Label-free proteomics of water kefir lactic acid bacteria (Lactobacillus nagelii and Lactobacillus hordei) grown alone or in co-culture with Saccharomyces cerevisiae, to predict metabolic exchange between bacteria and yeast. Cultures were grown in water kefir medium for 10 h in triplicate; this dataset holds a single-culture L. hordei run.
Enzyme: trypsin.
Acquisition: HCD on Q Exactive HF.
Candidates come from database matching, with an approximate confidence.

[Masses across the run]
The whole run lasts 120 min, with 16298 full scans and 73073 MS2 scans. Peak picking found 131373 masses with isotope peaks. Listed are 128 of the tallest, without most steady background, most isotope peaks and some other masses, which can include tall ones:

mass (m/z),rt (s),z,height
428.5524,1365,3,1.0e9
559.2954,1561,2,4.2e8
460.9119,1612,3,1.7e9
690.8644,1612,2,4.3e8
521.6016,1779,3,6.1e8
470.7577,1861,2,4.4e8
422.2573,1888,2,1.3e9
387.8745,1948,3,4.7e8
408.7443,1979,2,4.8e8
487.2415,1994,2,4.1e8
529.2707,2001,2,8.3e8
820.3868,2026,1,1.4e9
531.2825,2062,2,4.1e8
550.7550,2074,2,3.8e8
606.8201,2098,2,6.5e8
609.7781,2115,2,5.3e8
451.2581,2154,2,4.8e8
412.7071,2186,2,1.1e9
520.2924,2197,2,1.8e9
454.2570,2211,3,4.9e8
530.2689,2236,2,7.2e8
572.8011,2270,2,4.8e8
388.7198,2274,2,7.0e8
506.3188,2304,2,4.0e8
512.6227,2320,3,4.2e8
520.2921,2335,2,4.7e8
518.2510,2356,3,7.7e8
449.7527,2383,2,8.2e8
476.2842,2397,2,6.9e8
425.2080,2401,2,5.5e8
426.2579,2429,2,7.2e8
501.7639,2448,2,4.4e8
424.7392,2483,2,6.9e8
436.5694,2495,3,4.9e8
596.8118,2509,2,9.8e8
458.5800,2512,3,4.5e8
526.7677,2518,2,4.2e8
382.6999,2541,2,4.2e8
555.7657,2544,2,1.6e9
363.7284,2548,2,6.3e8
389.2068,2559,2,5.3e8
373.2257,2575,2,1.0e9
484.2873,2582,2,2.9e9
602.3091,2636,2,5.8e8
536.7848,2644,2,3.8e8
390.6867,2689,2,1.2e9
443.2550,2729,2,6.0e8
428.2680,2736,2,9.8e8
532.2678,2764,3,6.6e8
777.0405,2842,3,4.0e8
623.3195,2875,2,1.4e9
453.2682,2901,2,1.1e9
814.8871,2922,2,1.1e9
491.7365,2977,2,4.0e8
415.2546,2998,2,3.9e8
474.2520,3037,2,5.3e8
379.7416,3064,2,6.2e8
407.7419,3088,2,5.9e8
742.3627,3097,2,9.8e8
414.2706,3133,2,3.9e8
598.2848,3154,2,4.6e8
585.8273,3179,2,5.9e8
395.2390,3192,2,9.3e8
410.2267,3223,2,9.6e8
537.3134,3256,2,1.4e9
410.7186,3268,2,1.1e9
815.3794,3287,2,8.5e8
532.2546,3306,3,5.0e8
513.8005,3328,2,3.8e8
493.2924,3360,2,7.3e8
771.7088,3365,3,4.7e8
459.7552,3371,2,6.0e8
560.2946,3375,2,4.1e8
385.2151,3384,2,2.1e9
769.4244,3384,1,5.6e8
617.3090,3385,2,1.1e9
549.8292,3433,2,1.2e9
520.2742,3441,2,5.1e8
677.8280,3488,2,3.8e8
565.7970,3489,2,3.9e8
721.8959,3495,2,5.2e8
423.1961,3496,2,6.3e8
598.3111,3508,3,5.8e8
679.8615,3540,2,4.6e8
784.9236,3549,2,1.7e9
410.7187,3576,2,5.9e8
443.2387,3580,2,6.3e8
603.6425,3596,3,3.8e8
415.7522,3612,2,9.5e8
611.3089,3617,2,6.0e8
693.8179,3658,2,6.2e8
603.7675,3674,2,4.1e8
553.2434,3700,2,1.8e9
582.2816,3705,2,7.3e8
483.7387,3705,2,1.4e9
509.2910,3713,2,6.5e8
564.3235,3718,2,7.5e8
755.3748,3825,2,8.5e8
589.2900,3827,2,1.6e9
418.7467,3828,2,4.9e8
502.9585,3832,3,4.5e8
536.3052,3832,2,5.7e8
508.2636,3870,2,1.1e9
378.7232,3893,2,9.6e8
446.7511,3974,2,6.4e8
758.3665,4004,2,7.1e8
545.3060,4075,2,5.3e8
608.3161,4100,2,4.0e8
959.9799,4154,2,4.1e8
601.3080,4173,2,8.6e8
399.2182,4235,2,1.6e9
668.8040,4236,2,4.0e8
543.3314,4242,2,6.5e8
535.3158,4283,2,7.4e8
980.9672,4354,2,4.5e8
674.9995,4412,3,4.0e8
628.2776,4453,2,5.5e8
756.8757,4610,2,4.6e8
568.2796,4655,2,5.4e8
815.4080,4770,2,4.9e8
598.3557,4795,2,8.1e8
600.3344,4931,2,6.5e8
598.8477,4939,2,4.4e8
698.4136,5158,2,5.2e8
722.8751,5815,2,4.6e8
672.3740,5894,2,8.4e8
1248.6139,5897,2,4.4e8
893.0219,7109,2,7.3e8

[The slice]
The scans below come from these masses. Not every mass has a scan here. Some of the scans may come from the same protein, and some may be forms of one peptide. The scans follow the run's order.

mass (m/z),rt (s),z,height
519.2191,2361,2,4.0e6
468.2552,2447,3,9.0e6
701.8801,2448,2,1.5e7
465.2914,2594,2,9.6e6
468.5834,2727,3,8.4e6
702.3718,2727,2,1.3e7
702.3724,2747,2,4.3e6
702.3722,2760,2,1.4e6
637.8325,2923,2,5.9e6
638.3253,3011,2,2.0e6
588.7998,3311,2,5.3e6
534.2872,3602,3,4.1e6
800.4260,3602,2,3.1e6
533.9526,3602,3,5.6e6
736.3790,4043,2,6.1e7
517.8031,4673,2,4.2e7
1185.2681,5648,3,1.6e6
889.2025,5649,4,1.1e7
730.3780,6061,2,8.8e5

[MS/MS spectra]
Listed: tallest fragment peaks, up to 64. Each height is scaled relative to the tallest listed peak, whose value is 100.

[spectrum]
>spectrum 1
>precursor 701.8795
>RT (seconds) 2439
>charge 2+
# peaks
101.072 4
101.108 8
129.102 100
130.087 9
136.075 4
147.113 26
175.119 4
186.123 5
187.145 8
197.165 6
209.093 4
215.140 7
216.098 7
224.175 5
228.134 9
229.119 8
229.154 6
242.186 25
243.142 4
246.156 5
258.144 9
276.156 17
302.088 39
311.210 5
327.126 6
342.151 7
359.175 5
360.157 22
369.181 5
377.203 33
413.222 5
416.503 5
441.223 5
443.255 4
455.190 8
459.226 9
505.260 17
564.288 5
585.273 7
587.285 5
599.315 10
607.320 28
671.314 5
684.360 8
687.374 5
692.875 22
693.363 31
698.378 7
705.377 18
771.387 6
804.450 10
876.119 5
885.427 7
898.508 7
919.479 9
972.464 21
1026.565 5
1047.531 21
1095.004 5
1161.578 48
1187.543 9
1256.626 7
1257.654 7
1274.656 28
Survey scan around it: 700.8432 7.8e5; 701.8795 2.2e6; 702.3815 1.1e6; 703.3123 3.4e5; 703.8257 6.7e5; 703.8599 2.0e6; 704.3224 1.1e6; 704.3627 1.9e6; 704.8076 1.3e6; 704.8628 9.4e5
Proposed peptide: KLNGADVSLQTEK
Chance of being right: 99%
Lower-ranked matches: nothing close
From: D-3-phosphoglycerate dehydrogenase (BSQ49_11115, A0A3Q8CDC4, Liquorilactobacillus hordei)
Peak annotations: 101.07 is immonium Q; 101.11 is a1; 129.10 is y1-H2O; 130.09 is y1-NH3; 147.11 is y1; 224.18 is b2-H2O; 228.13 is LN internal; 242.19 is b2; 258.14 is y2-H2O; 276.16 is y2; 377.20 is y3; 505.26 is y4; 599.32 is b6; 687.37 is y6-H2O; 692.88 is p-H2O²⁺; 693.36 is p-NH3²⁺; 698.38 is b7; 705.38 is y6; 804.45 is y7; 898.51 is b9; 919.48 is y8; 1026.57 is b10; 1047.53 is y10; 1161.58 is y11; 1274.66 is y12

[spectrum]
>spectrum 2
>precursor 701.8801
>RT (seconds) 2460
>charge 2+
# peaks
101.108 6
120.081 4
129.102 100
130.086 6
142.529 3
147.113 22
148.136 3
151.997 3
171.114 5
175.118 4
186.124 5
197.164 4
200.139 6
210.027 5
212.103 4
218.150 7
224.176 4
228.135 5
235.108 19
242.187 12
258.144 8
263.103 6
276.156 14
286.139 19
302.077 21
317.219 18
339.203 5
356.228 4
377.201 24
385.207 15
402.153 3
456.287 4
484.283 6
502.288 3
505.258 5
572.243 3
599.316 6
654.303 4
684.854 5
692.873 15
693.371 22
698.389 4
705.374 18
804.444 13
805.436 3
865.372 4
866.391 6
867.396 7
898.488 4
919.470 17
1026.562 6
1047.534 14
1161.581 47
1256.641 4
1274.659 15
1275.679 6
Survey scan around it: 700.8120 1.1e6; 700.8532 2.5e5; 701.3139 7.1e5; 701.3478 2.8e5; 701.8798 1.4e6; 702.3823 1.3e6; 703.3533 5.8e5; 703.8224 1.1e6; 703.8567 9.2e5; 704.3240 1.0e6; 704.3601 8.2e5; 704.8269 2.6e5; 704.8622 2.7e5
Same precursor as scan 1 and at about the same time. Shared peaks include that scan's y3, y4, y6, y7, y8, y10, y11 and y12.
Proposed peptide: KLNGADVSLQTEK
Chance of being right: 99%
Lower-ranked matches: nothing close
From: D-3-phosphoglycerate dehydrogenase (BSQ49_11115, A0A3Q8CDC4, Liquorilactobacillus hordei)
Peak annotations: 101.11 is a1; 129.10 is y1-H2O; 130.09 is y1-NH3; 147.11 is y1; 200.14 is LN-CO internal; 224.18 is b2-H2O; 228.14 is LN internal; 242.19 is b2; 258.14 is y2-H2O; 276.16 is y2; 286.14 is ADV internal; 339.20 is b3-NH3; 356.23 is b3; 377.20 is y3; 484.28 is b5; 505.26 is y4; 599.32 is b6; 692.87 is p-H2O²⁺; 693.37 is p-NH3²⁺; 698.39 is b7; 705.37 is y6; 804.44 is y7; 898.49 is b9; 919.47 is y8; 1026.56 is b10; 1047.53 is y10; 1161.58 is y11; 1256.64 is b12; 1274.66 is y12

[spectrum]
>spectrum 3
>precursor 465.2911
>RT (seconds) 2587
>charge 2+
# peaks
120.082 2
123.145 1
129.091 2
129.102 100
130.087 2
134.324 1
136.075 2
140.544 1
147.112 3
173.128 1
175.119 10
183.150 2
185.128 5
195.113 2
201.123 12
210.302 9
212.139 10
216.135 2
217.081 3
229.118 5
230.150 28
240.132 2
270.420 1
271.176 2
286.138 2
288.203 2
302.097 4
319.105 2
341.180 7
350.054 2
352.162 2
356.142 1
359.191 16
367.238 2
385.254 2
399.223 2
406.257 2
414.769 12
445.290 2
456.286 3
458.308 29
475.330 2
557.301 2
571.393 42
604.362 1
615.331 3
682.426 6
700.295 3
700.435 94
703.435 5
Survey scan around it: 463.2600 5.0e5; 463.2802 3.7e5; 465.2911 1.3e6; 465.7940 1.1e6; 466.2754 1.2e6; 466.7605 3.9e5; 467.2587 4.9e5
Proposed peptide: TKEIGILR
Chance of being right: 99%
Lower-ranked matches: nothing close
From: ABC transporter ATP-binding protein (BSQ49_00855, A0A3S6QRM8, Liquorilactobacillus hordei)
Peak annotations: 175.12 is y1; 212.14 is b2-H2O; 230.15 is b2; 271.18 is y2-NH3; 288.20 is y2; 341.18 is b3-H2O; 359.19 is b3; 406.26 is y7-NH3²⁺; 414.77 is y7²⁺; 456.29 is p-H2O²⁺; 458.31 is y4; 571.39 is y5; 682.43 is y6-H2O; 700.44 is y6

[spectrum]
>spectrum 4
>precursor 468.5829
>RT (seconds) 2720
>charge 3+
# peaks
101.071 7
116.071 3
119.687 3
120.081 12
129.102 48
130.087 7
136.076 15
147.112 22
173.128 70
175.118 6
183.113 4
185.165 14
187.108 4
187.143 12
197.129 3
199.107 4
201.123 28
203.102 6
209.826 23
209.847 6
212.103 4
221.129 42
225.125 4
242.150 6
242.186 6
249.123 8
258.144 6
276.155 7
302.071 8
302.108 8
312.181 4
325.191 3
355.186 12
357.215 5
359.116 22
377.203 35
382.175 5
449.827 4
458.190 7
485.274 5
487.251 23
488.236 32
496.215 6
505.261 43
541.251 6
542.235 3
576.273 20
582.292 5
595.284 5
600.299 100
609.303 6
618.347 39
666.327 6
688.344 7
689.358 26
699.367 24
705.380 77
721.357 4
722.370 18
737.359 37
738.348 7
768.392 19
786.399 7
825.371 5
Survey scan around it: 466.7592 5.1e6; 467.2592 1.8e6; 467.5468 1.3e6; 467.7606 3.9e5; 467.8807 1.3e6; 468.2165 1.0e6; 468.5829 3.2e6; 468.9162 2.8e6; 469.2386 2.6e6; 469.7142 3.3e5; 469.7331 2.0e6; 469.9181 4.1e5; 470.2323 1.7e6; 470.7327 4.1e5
Relative to scan 2, this peptide measures about 0.98 Da heavier. Shared peaks include scan 2's b2, y1, y2, y3, y4 and y6. Shifted by that mass: that scan's b3 to 357.22, b5 to 485.27, b6 to 600.30, b7 to 699.37.
Proposed peptide: KLN[Deamidated]GADVSLQTEK
Chance of being right: 98%
Lower-ranked matches: nothing close
From: D-3-phosphoglycerate dehydrogenase (BSQ49_11115, A0A3Q8CDC4, Liquorilactobacillus hordei)
Peak annotations: 101.07 is immonium Q; 129.10 is y1-H2O; 130.09 is y1-NH3; 147.11 is y1; 173.13 is SL-CO internal; 183.11 is SL-H2O internal; 187.11 is VS internal; 199.11 is b4-NH3²⁺; 201.12 is SL internal; 242.15 is LQ internal; 242.19 is b2; 258.14 is y2-H2O; 276.16 is y2; 357.22 is b3; 377.20 is y3; 485.27 is b5; 487.25 is y4-H2O; 488.24 is y4-NH3; 505.26 is y4; 582.29 is b6-H2O; 600.30 is b6; 618.35 is y5; 688.34 is y6-NH3; 699.37 is b7; 705.38 is y6; 768.39 is b8-H2O; 786.40 is b8

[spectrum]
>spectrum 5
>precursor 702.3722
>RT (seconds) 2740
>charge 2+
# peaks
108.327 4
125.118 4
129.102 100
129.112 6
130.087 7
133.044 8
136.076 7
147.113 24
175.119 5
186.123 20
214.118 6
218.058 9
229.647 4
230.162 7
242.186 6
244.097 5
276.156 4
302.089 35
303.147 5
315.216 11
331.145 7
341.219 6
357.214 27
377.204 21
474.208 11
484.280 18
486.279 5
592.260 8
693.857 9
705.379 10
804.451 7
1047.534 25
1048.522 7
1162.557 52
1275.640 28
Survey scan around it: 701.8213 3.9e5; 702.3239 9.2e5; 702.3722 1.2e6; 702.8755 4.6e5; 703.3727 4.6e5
Same neutral mass as scan 4, in a different charge state and at about the same time. The peaks in common include scan 4's b2, b3, y1, y2, y3 and y6.
Proposed peptide: KLN[Deamidated]GADVSLQTEK
Chance of being right: 99%
Lower-ranked matches: nothing close
From: D-3-phosphoglycerate dehydrogenase (BSQ49_11115, A0A3Q8CDC4, Liquorilactobacillus hordei)
Peak annotations: 129.10 is y1-H2O; 130.09 is y1-NH3; 147.11 is y1; 242.19 is b2; 276.16 is y2; 357.21 is b3; 377.20 is y3; 693.86 is p-NH3²⁺; 705.38 is y6; 804.45 is y7; 1047.53 is y10; 1162.56 is y11; 1275.64 is y12

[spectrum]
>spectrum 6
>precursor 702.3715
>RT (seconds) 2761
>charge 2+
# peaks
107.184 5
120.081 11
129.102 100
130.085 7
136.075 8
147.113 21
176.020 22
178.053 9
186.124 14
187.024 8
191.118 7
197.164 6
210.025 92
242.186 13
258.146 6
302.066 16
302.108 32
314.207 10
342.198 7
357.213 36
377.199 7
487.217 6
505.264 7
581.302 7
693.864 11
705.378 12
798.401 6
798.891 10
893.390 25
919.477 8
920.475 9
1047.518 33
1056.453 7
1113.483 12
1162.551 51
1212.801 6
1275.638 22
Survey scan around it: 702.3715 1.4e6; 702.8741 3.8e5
The same precursor as scan 5 and at about the same time. Recurring here: that scan's b2, b3, y1, y3, y6, y10, y11 and y12.
Proposed peptide: KLN[Deamidated]GADVSLQTEK
Chance of being right: 99%
Lower-ranked matches: nothing close
From: D-3-phosphoglycerate dehydrogenase (BSQ49_11115, A0A3Q8CDC4, Liquorilactobacillus hordei)
Peak annotations: 129.10 is y1-H2O; 130.09 is y1-NH3; 147.11 is y1; 242.19 is b2; 258.15 is y2-H2O; 357.21 is b3; 377.20 is y3; 505.26 is y4; 693.86 is p-NH3²⁺; 705.38 is y6; 919.48 is y8; 920.48 is y8+i; 1047.52 is y10; 1162.55 is y11; 1275.64 is y12

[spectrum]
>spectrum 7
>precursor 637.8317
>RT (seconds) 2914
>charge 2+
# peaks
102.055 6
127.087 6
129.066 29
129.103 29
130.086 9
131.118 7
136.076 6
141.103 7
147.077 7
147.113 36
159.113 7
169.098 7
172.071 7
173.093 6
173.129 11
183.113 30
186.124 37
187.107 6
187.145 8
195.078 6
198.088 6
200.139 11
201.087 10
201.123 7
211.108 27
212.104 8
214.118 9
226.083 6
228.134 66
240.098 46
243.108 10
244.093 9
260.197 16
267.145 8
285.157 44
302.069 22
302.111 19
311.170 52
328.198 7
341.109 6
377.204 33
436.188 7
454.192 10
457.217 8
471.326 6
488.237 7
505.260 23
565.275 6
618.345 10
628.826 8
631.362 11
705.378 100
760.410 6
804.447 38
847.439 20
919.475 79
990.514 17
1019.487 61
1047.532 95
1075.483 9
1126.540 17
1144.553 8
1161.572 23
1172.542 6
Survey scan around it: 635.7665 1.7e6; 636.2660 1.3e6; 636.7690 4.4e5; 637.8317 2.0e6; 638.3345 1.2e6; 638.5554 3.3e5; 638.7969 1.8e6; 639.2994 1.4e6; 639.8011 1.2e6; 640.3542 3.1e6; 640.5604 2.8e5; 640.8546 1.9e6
Compared with scan 1, this peptide measures about 128.10 Da lighter. The peaks in common include that scan's y1, y3, y4, y6, y7, y8, y10 and y11.
Proposed peptide: LNGADVSLQTEK
Chance of being right: 99%
Lower-ranked matches: nothing close
From: D-3-phosphoglycerate dehydrogenase (BSQ49_11115, A0A3Q8CDC4, Liquorilactobacillus hordei)
Peak annotations: 102.06 is immonium E; 129.07 is GA internal; 129.10 is y1-H2O; 130.09 is y1-NH3; 147.11 is y1; 159.11 is VS-CO internal; 169.10 is VS-H2O internal; 172.07 is NG internal; 173.13 is SL-CO internal; 183.11 is SL-H2O internal; 187.11 is VS internal; 200.14 is a2; 201.12 is SL internal; 211.11 is b2-NH3; 228.13 is b2; 243.11 is NGA internal; 244.09 is GAD internal; 267.15 is b3-H2O; 285.16 is b3; 377.20 is y3; 454.19 is b5-NH3; 488.24 is y4-NH3; 505.26 is y4; 618.35 is y5; 628.83 is p-H2O²⁺; 705.38 is y6; 804.45 is y7; 919.48 is y8; 990.51 is y9; 1047.53 is y10; 1144.55 is y11-NH3; 1161.57 is y11

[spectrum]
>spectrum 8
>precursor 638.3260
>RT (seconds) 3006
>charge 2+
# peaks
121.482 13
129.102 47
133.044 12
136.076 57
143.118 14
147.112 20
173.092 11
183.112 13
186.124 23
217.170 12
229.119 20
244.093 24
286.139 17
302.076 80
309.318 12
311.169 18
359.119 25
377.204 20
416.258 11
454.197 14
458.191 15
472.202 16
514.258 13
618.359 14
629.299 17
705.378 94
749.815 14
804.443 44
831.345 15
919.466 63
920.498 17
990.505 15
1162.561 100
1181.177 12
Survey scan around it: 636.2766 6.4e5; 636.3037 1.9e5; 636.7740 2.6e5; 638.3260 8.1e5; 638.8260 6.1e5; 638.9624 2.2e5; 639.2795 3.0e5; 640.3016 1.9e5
Against scan 7, this peptide measures about 0.99 Da heavier. Recurring here: scan 7's y1, y3, y6, y7, y8 and y9. Shifted by that mass: scan 7's b2 to 229.12, b3 to 286.14, y11 to 1162.56.
Proposed peptide: LN[Deamidated]GADVSLQTEK
Chance of being right: 99%
Lower-ranked matches: nothing close
From: D-3-phosphoglycerate dehydrogenase (BSQ49_11115, A0A3Q8CDC4, Liquorilactobacillus hordei)
Peak annotations: 129.10 is y1-H2O; 147.11 is y1; 229.12 is b2; 244.09 is N[Deamidated]GA internal; 286.14 is b3; 359.12 is N[Deamidated]GAD internal; 377.20 is y3; 454.20 is b5-H2O; 472.20 is b5; 705.38 is y6; 804.44 is y7; 919.47 is y8; 990.51 is y9; 1162.56 is y11

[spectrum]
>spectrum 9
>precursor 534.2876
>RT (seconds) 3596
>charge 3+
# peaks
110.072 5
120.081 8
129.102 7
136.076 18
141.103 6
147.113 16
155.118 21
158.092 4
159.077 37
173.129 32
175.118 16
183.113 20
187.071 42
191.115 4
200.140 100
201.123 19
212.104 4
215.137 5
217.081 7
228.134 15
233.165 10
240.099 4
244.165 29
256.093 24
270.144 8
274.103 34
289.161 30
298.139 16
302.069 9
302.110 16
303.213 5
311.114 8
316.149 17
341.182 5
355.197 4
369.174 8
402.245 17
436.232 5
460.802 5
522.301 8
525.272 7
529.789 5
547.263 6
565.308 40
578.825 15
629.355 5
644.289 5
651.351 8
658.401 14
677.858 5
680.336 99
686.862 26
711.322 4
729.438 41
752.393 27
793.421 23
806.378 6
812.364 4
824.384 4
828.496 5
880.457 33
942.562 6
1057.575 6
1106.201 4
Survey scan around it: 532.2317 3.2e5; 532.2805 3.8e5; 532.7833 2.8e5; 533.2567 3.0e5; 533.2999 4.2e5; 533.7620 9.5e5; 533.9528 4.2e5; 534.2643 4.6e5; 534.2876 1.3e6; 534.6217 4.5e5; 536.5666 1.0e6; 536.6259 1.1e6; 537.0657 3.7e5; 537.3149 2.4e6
Proposed peptide: NIDTVDNVANQIRK picked at isotope +1
Chance of being right: 99%
Lower-ranked matches: nothing close
From: ABC transporter ATP-binding protein (BSQ49_00855, A0A3S6QRM8, Liquorilactobacillus hordei)
Peak annotations: 129.10 is y1-H2O; 147.11 is y1; 200.14 is a2; 228.13 is b2; 298.14 is DTV-H2O internal; 303.21 is y2; 316.15 is DTV internal; 525.27 is b5-H2O; 578.83 is y10²⁺; 629.36 is y11²⁺; 658.40 is y5; 677.86 is y12-H2O²⁺; 686.86 is y12²⁺; 729.44 is y6; 828.50 is y7; 1057.58 is y9

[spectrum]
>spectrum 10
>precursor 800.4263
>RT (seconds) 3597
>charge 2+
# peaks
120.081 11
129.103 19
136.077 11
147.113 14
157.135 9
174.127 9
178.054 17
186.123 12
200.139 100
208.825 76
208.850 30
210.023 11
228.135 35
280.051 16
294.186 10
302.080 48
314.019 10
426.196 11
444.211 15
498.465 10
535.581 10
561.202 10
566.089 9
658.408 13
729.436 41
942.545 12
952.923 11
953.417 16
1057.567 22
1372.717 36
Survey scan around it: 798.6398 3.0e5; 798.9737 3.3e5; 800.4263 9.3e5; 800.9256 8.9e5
Proposed peptide: NIDTVDNVANQIRK
Chance of being right: 99%
Lower-ranked matches: nothing close
From: ABC transporter ATP-binding protein (BSQ49_00855, A0A3S6QRM8, Liquorilactobacillus hordei)
Peak annotations: 129.10 is y1-H2O; 147.11 is y1; 200.14 is a2; 228.14 is b2; 426.20 is b4-H2O; 444.21 is b4; 658.41 is y5; 729.44 is y6; 942.55 is y8; 1057.57 is y9; 1372.72 is y12

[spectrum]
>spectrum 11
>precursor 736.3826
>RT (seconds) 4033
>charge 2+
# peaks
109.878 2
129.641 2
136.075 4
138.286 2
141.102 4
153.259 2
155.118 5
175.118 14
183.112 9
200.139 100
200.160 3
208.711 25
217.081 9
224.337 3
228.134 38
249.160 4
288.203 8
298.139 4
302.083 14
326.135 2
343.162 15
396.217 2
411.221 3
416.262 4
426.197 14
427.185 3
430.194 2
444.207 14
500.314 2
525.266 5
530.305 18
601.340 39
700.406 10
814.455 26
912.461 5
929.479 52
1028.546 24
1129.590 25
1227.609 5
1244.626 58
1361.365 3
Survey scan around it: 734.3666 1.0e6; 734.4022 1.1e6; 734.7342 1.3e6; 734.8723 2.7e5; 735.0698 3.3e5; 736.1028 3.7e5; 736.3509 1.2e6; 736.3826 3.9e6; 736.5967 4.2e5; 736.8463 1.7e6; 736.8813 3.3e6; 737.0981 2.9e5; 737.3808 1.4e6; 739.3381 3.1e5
Compared with scan 10, the neutral mass is about 128.09 Da lighter. Shared peaks include that scan's b2 and b4. Moved by the same mass: scan 10's y6 to 601.34 (y5 here), y8 to 814.46 (y7 here), y9 to 929.48 (y8 here), y12 to 1244.63 (y11 here).
Proposed peptide: NIDTVDNVANQIR
Chance of being right: 90%
Lower-ranked matches: nothing close
From: ABC transporter ATP-binding protein (BSQ49_00855, A0A3S6QRM8, Liquorilactobacillus hordei)
Peak annotations: 175.12 is y1; 200.14 is a2; 217.08 is DT internal; 228.13 is b2; 288.20 is y2; 326.14 is b3-NH3; 343.16 is b3; 416.26 is y3; 426.20 is b4-H2O; 427.19 is b4-NH3; 430.19 is TVDN internal; 444.21 is b4; 525.27 is b5-H2O; 530.31 is y4; 601.34 is y5; 700.41 is y6; 814.46 is y7; 912.46 is y8-NH3; 929.48 is y8; 1028.55 is y9; 1129.59 is y10; 1227.61 is y11-NH3; 1244.63 is y11

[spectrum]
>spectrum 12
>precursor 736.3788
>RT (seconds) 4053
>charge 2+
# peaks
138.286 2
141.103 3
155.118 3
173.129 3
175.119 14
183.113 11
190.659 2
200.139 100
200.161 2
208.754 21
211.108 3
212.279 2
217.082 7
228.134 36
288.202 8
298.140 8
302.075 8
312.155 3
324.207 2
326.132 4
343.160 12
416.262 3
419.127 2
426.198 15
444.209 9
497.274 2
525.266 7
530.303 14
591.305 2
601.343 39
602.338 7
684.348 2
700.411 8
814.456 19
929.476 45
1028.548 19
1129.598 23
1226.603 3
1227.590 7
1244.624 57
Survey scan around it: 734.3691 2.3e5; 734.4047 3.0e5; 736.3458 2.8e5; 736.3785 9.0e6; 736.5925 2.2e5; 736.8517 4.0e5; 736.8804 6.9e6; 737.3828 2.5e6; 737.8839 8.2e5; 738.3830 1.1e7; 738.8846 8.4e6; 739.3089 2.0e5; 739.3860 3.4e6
The same precursor as scan 11 and at about the same time. The peaks in common include that scan's y4, y5, y6, y7, y8, y9, y10 and y11.
Proposed peptide: NIDTVDNVANQIR
Chance of being right: 99%
Lower-ranked matches: nothing close
From: ABC transporter ATP-binding protein (BSQ49_00855, A0A3S6QRM8, Liquorilactobacillus hordei)
Peak annotations: 175.12 is y1; 200.14 is a2; 211.11 is b2-NH3; 217.08 is DT internal; 228.13 is b2; 288.20 is y2; 326.13 is b3-NH3; 343.16 is b3; 416.26 is y3; 426.20 is b4-H2O; 444.21 is b4; 525.27 is b5-H2O; 530.30 is y4; 601.34 is y5; 700.41 is y6; 814.46 is y7; 929.48 is y8; 1028.55 is y9; 1129.60 is y10; 1226.60 is y11-H2O; 1227.59 is y11-NH3; 1244.62 is y11

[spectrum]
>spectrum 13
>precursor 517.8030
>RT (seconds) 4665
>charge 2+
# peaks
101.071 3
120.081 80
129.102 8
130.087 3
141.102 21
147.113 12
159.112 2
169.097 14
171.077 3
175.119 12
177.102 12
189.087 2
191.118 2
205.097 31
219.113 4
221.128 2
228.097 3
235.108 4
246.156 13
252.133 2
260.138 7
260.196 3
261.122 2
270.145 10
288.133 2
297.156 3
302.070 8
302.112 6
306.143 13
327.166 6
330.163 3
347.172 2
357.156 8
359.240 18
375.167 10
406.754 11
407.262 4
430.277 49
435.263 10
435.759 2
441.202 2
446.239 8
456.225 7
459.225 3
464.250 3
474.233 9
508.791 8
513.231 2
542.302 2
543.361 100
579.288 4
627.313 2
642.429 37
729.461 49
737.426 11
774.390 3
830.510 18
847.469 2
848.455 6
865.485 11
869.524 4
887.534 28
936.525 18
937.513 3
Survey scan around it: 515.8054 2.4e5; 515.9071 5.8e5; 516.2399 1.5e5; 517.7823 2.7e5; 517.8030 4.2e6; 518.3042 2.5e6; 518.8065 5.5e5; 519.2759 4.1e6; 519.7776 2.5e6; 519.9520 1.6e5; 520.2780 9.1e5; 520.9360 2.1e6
Proposed peptide: FGTSVLAIAR
Chance of being right: 99%
Lower-ranked matches: nothing close
From: D-3-phosphoglycerate dehydrogenase (BSQ49_11115, A0A3Q8CDC4, Liquorilactobacillus hordei)
Peak annotations: 120.08 is immonium F; 171.08 is TS-H2O internal; 175.12 is y1; 177.10 is a2; 189.09 is TS internal; 205.10 is b2; 246.16 is y2; 288.13 is b3-H2O; 306.14 is b3; 359.24 is y3; 375.17 is b4-H2O; 406.75 is y8-H2O²⁺; 430.28 is y4; 435.26 is y9-H2O²⁺; 435.76 is y9-NH3²⁺; 474.23 is b5-H2O; 543.36 is y5; 642.43 is y6; 729.46 is y7; 830.51 is y8; 869.52 is y9-H2O; 887.53 is y9

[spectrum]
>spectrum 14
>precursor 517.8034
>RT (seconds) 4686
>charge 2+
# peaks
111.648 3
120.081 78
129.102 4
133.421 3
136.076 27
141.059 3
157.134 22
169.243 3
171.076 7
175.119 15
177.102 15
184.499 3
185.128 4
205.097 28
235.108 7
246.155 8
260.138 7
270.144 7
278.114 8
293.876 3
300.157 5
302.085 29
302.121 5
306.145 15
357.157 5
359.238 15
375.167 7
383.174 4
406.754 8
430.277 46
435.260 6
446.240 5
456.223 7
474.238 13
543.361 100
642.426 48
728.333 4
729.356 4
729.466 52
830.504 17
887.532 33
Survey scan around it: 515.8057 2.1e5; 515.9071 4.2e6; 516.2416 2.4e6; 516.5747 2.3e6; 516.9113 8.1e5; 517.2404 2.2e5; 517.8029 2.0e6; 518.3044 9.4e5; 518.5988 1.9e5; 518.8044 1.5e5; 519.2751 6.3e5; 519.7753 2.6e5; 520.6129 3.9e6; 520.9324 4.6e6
Same precursor as scan 13 and at about the same time. Recurring here: scan 13's y2, y3, y4, y5, y6, y7, y8 and y9.
Proposed peptide: FGTSVLAIAR
Chance of being right: 99%
Lower-ranked matches: nothing close
From: D-3-phosphoglycerate dehydrogenase (BSQ49_11115, A0A3Q8CDC4, Liquorilactobacillus hordei)
Peak annotations: 120.08 is immonium F; 157.13 is LA-CO internal; 175.12 is y1; 177.10 is a2; 185.13 is LA internal; 205.10 is b2; 246.16 is y2; 306.15 is b3; 359.24 is y3; 375.17 is b4-H2O; 406.75 is y8-H2O²⁺; 430.28 is y4; 435.26 is y9-H2O²⁺; 474.24 is b5-H2O; 543.36 is y5; 642.43 is y6; 729.47 is y7; 830.50 is y8; 887.53 is y9

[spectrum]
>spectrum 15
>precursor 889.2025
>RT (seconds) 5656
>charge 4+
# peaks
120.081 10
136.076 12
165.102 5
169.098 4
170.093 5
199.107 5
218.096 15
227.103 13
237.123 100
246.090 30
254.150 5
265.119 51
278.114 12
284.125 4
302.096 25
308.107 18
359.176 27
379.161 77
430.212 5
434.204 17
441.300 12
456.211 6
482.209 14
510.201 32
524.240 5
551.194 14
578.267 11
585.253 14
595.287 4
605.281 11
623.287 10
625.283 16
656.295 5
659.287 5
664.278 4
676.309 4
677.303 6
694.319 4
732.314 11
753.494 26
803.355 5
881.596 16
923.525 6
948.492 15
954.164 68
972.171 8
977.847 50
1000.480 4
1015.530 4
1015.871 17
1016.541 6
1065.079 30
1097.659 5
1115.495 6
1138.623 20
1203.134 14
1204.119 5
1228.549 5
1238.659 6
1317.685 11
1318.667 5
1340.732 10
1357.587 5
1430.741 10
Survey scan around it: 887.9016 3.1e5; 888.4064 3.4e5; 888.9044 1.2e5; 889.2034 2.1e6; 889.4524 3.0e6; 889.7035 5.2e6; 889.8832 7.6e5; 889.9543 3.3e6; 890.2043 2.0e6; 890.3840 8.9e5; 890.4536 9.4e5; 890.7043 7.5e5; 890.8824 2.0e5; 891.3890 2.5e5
Proposed peptide: TYNMIAPEGTAEFPADKYTINETDKPAALLIR
Chance of being right: 99%
Lower-ranked matches: nothing close
From: D-3-phosphoglycerate dehydrogenase (BSQ49_11115, A0A3Q8CDC4, Liquorilactobacillus hordei)
Peak annotations: 120.08 is immonium F; 136.08 is immonium Y; 169.10 is AP internal; 199.11 is PE-CO internal; 218.10 is NM-CO internal; 227.10 is PE internal; 237.12 is a2; 246.09 is NM internal; 265.12 is b2; 278.11 is YN internal; 284.13 is PEG internal; 359.18 is NMI internal; 379.16 is b3; 430.21 is NMIA internal; 441.30 is y8²⁺; 456.21 is PEGTA internal; 482.21 is a4; 510.20 is b4; 585.25 is PEGTAE internal; 595.29 is a5; 605.28 is b5-H2O; 623.29 is b5; 676.31 is b6-H2O; 677.30 is b6-NH3; 694.32 is b6; 753.49 is y7; 881.60 is y8; 923.53 is y16²⁺; 954.16 is y26³⁺; 977.85 is y27³⁺; 1015.53 is y28³⁺; 1016.54 is y18²⁺; 1065.08 is y19²⁺; 1097.66 is y10; 1138.62 is y20²⁺; 1203.13 is y21²⁺; 1238.66 is y22²⁺; 1317.69 is y24²⁺; 1340.73 is y12; 1430.74 is y26²⁺

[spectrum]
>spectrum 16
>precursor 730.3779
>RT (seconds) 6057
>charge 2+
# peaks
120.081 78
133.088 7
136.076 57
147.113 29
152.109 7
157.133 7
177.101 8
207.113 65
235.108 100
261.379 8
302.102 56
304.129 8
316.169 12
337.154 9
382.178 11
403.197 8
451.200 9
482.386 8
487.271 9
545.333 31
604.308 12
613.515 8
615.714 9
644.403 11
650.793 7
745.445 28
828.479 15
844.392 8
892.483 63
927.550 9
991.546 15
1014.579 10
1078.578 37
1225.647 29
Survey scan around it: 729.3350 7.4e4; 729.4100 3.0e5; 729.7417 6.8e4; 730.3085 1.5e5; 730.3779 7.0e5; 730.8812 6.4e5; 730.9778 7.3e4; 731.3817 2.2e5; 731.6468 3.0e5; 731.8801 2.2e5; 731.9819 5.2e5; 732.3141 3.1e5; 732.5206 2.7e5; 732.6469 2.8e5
Proposed peptide: YAFSVM[Oxidation]TVGDILK
Chance of being right: 99%
Lower-ranked matches: nothing close
From: ABC transporter ATP-binding protein (BSQ49_00855, A0A3S6QRM8, Liquorilactobacillus hordei)
Peak annotations: 120.08 is immonium F; 136.08 is immonium Y; 147.11 is y1; 207.11 is a2; 235.11 is b2; 382.18 is b3; 451.20 is b4-H2O; 487.27 is y9-H2O²⁺; 545.33 is y5; 644.40 is y6; 745.45 is y7; 828.48 is y8-CH4SO; 892.48 is y8; 927.55 is y9-CH4SO; 991.55 is y9; 1014.58 is y10-CH4SO; 1078.58 is y10; 1225.65 is y11

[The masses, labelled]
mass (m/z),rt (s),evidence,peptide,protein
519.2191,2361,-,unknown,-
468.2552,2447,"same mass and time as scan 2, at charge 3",KLNGADVSLQTEK,D-3-phosphoglycerate dehydrogenase (A0A3Q8CDC4)
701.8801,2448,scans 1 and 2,KLNGADVSLQTEK,D-3-phosphoglycerate dehydrogenase (A0A3Q8CDC4)
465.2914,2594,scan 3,TKEIGILR,ABC transporter ATP-binding protein (A0A3S6QRM8)
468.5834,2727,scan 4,KLN[Deamidated]GADVSLQTEK,D-3-phosphoglycerate dehydrogenase (A0A3Q8CDC4)
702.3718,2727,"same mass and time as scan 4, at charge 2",KLN[Deamidated]GADVSLQTEK,D-3-phosphoglycerate dehydrogenase (A0A3Q8CDC4)
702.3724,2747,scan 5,KLN[Deamidated]GADVSLQTEK,D-3-phosphoglycerate dehydrogenase (A0A3Q8CDC4)
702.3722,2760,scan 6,KLN[Deamidated]GADVSLQTEK,D-3-phosphoglycerate dehydrogenase (A0A3Q8CDC4)
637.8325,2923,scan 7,LNGADVSLQTEK,D-3-phosphoglycerate dehydrogenase (A0A3Q8CDC4)
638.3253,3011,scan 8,LN[Deamidated]GADVSLQTEK,D-3-phosphoglycerate dehydrogenase (A0A3Q8CDC4)
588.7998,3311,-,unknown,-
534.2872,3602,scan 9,NIDTVDNVANQIRK picked at isotope +1,ABC transporter ATP-binding protein (A0A3S6QRM8)
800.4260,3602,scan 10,NIDTVDNVANQIRK,ABC transporter ATP-binding protein (A0A3S6QRM8)
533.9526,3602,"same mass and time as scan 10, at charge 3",NIDTVDNVANQIRK,ABC transporter ATP-binding protein (A0A3S6QRM8)
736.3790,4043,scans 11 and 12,NIDTVDNVANQIR,ABC transporter ATP-binding protein (A0A3S6QRM8)
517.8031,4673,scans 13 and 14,FGTSVLAIAR,D-3-phosphoglycerate dehydrogenase (A0A3Q8CDC4)
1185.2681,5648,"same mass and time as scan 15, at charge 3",TYNMIAPEGTAEFPADKYTINETDKPAALLIR,D-3-phosphoglycerate dehydrogenase (A0A3Q8CDC4)
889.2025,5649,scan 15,TYNMIAPEGTAEFPADKYTINETDKPAALLIR,D-3-phosphoglycerate dehydrogenase (A0A3Q8CDC4)
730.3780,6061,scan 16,YAFSVM[Oxidation]TVGDILK,ABC transporter ATP-binding protein (A0A3S6QRM8)

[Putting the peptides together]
- Scans 1, 2, 4, 5, 6, 7, 8, 13, 14 and 15: 4 peptides of D-3-phosphoglycerate dehydrogenase (BSQ49_11115, A0A3Q8CDC4, Liquorilactobacillus hordei). These scans cover residues 6-37, 46-55 and 110-122 of its 391 residues.
- Scans 3, 9, 10, 11, 12 and 16: 4 peptides of ABC transporter ATP-binding protein (BSQ49_00855, A0A3S6QRM8, Liquorilactobacillus hordei). These scans cover residues 491-504, 511-523 and 563-570 of its 663 residues.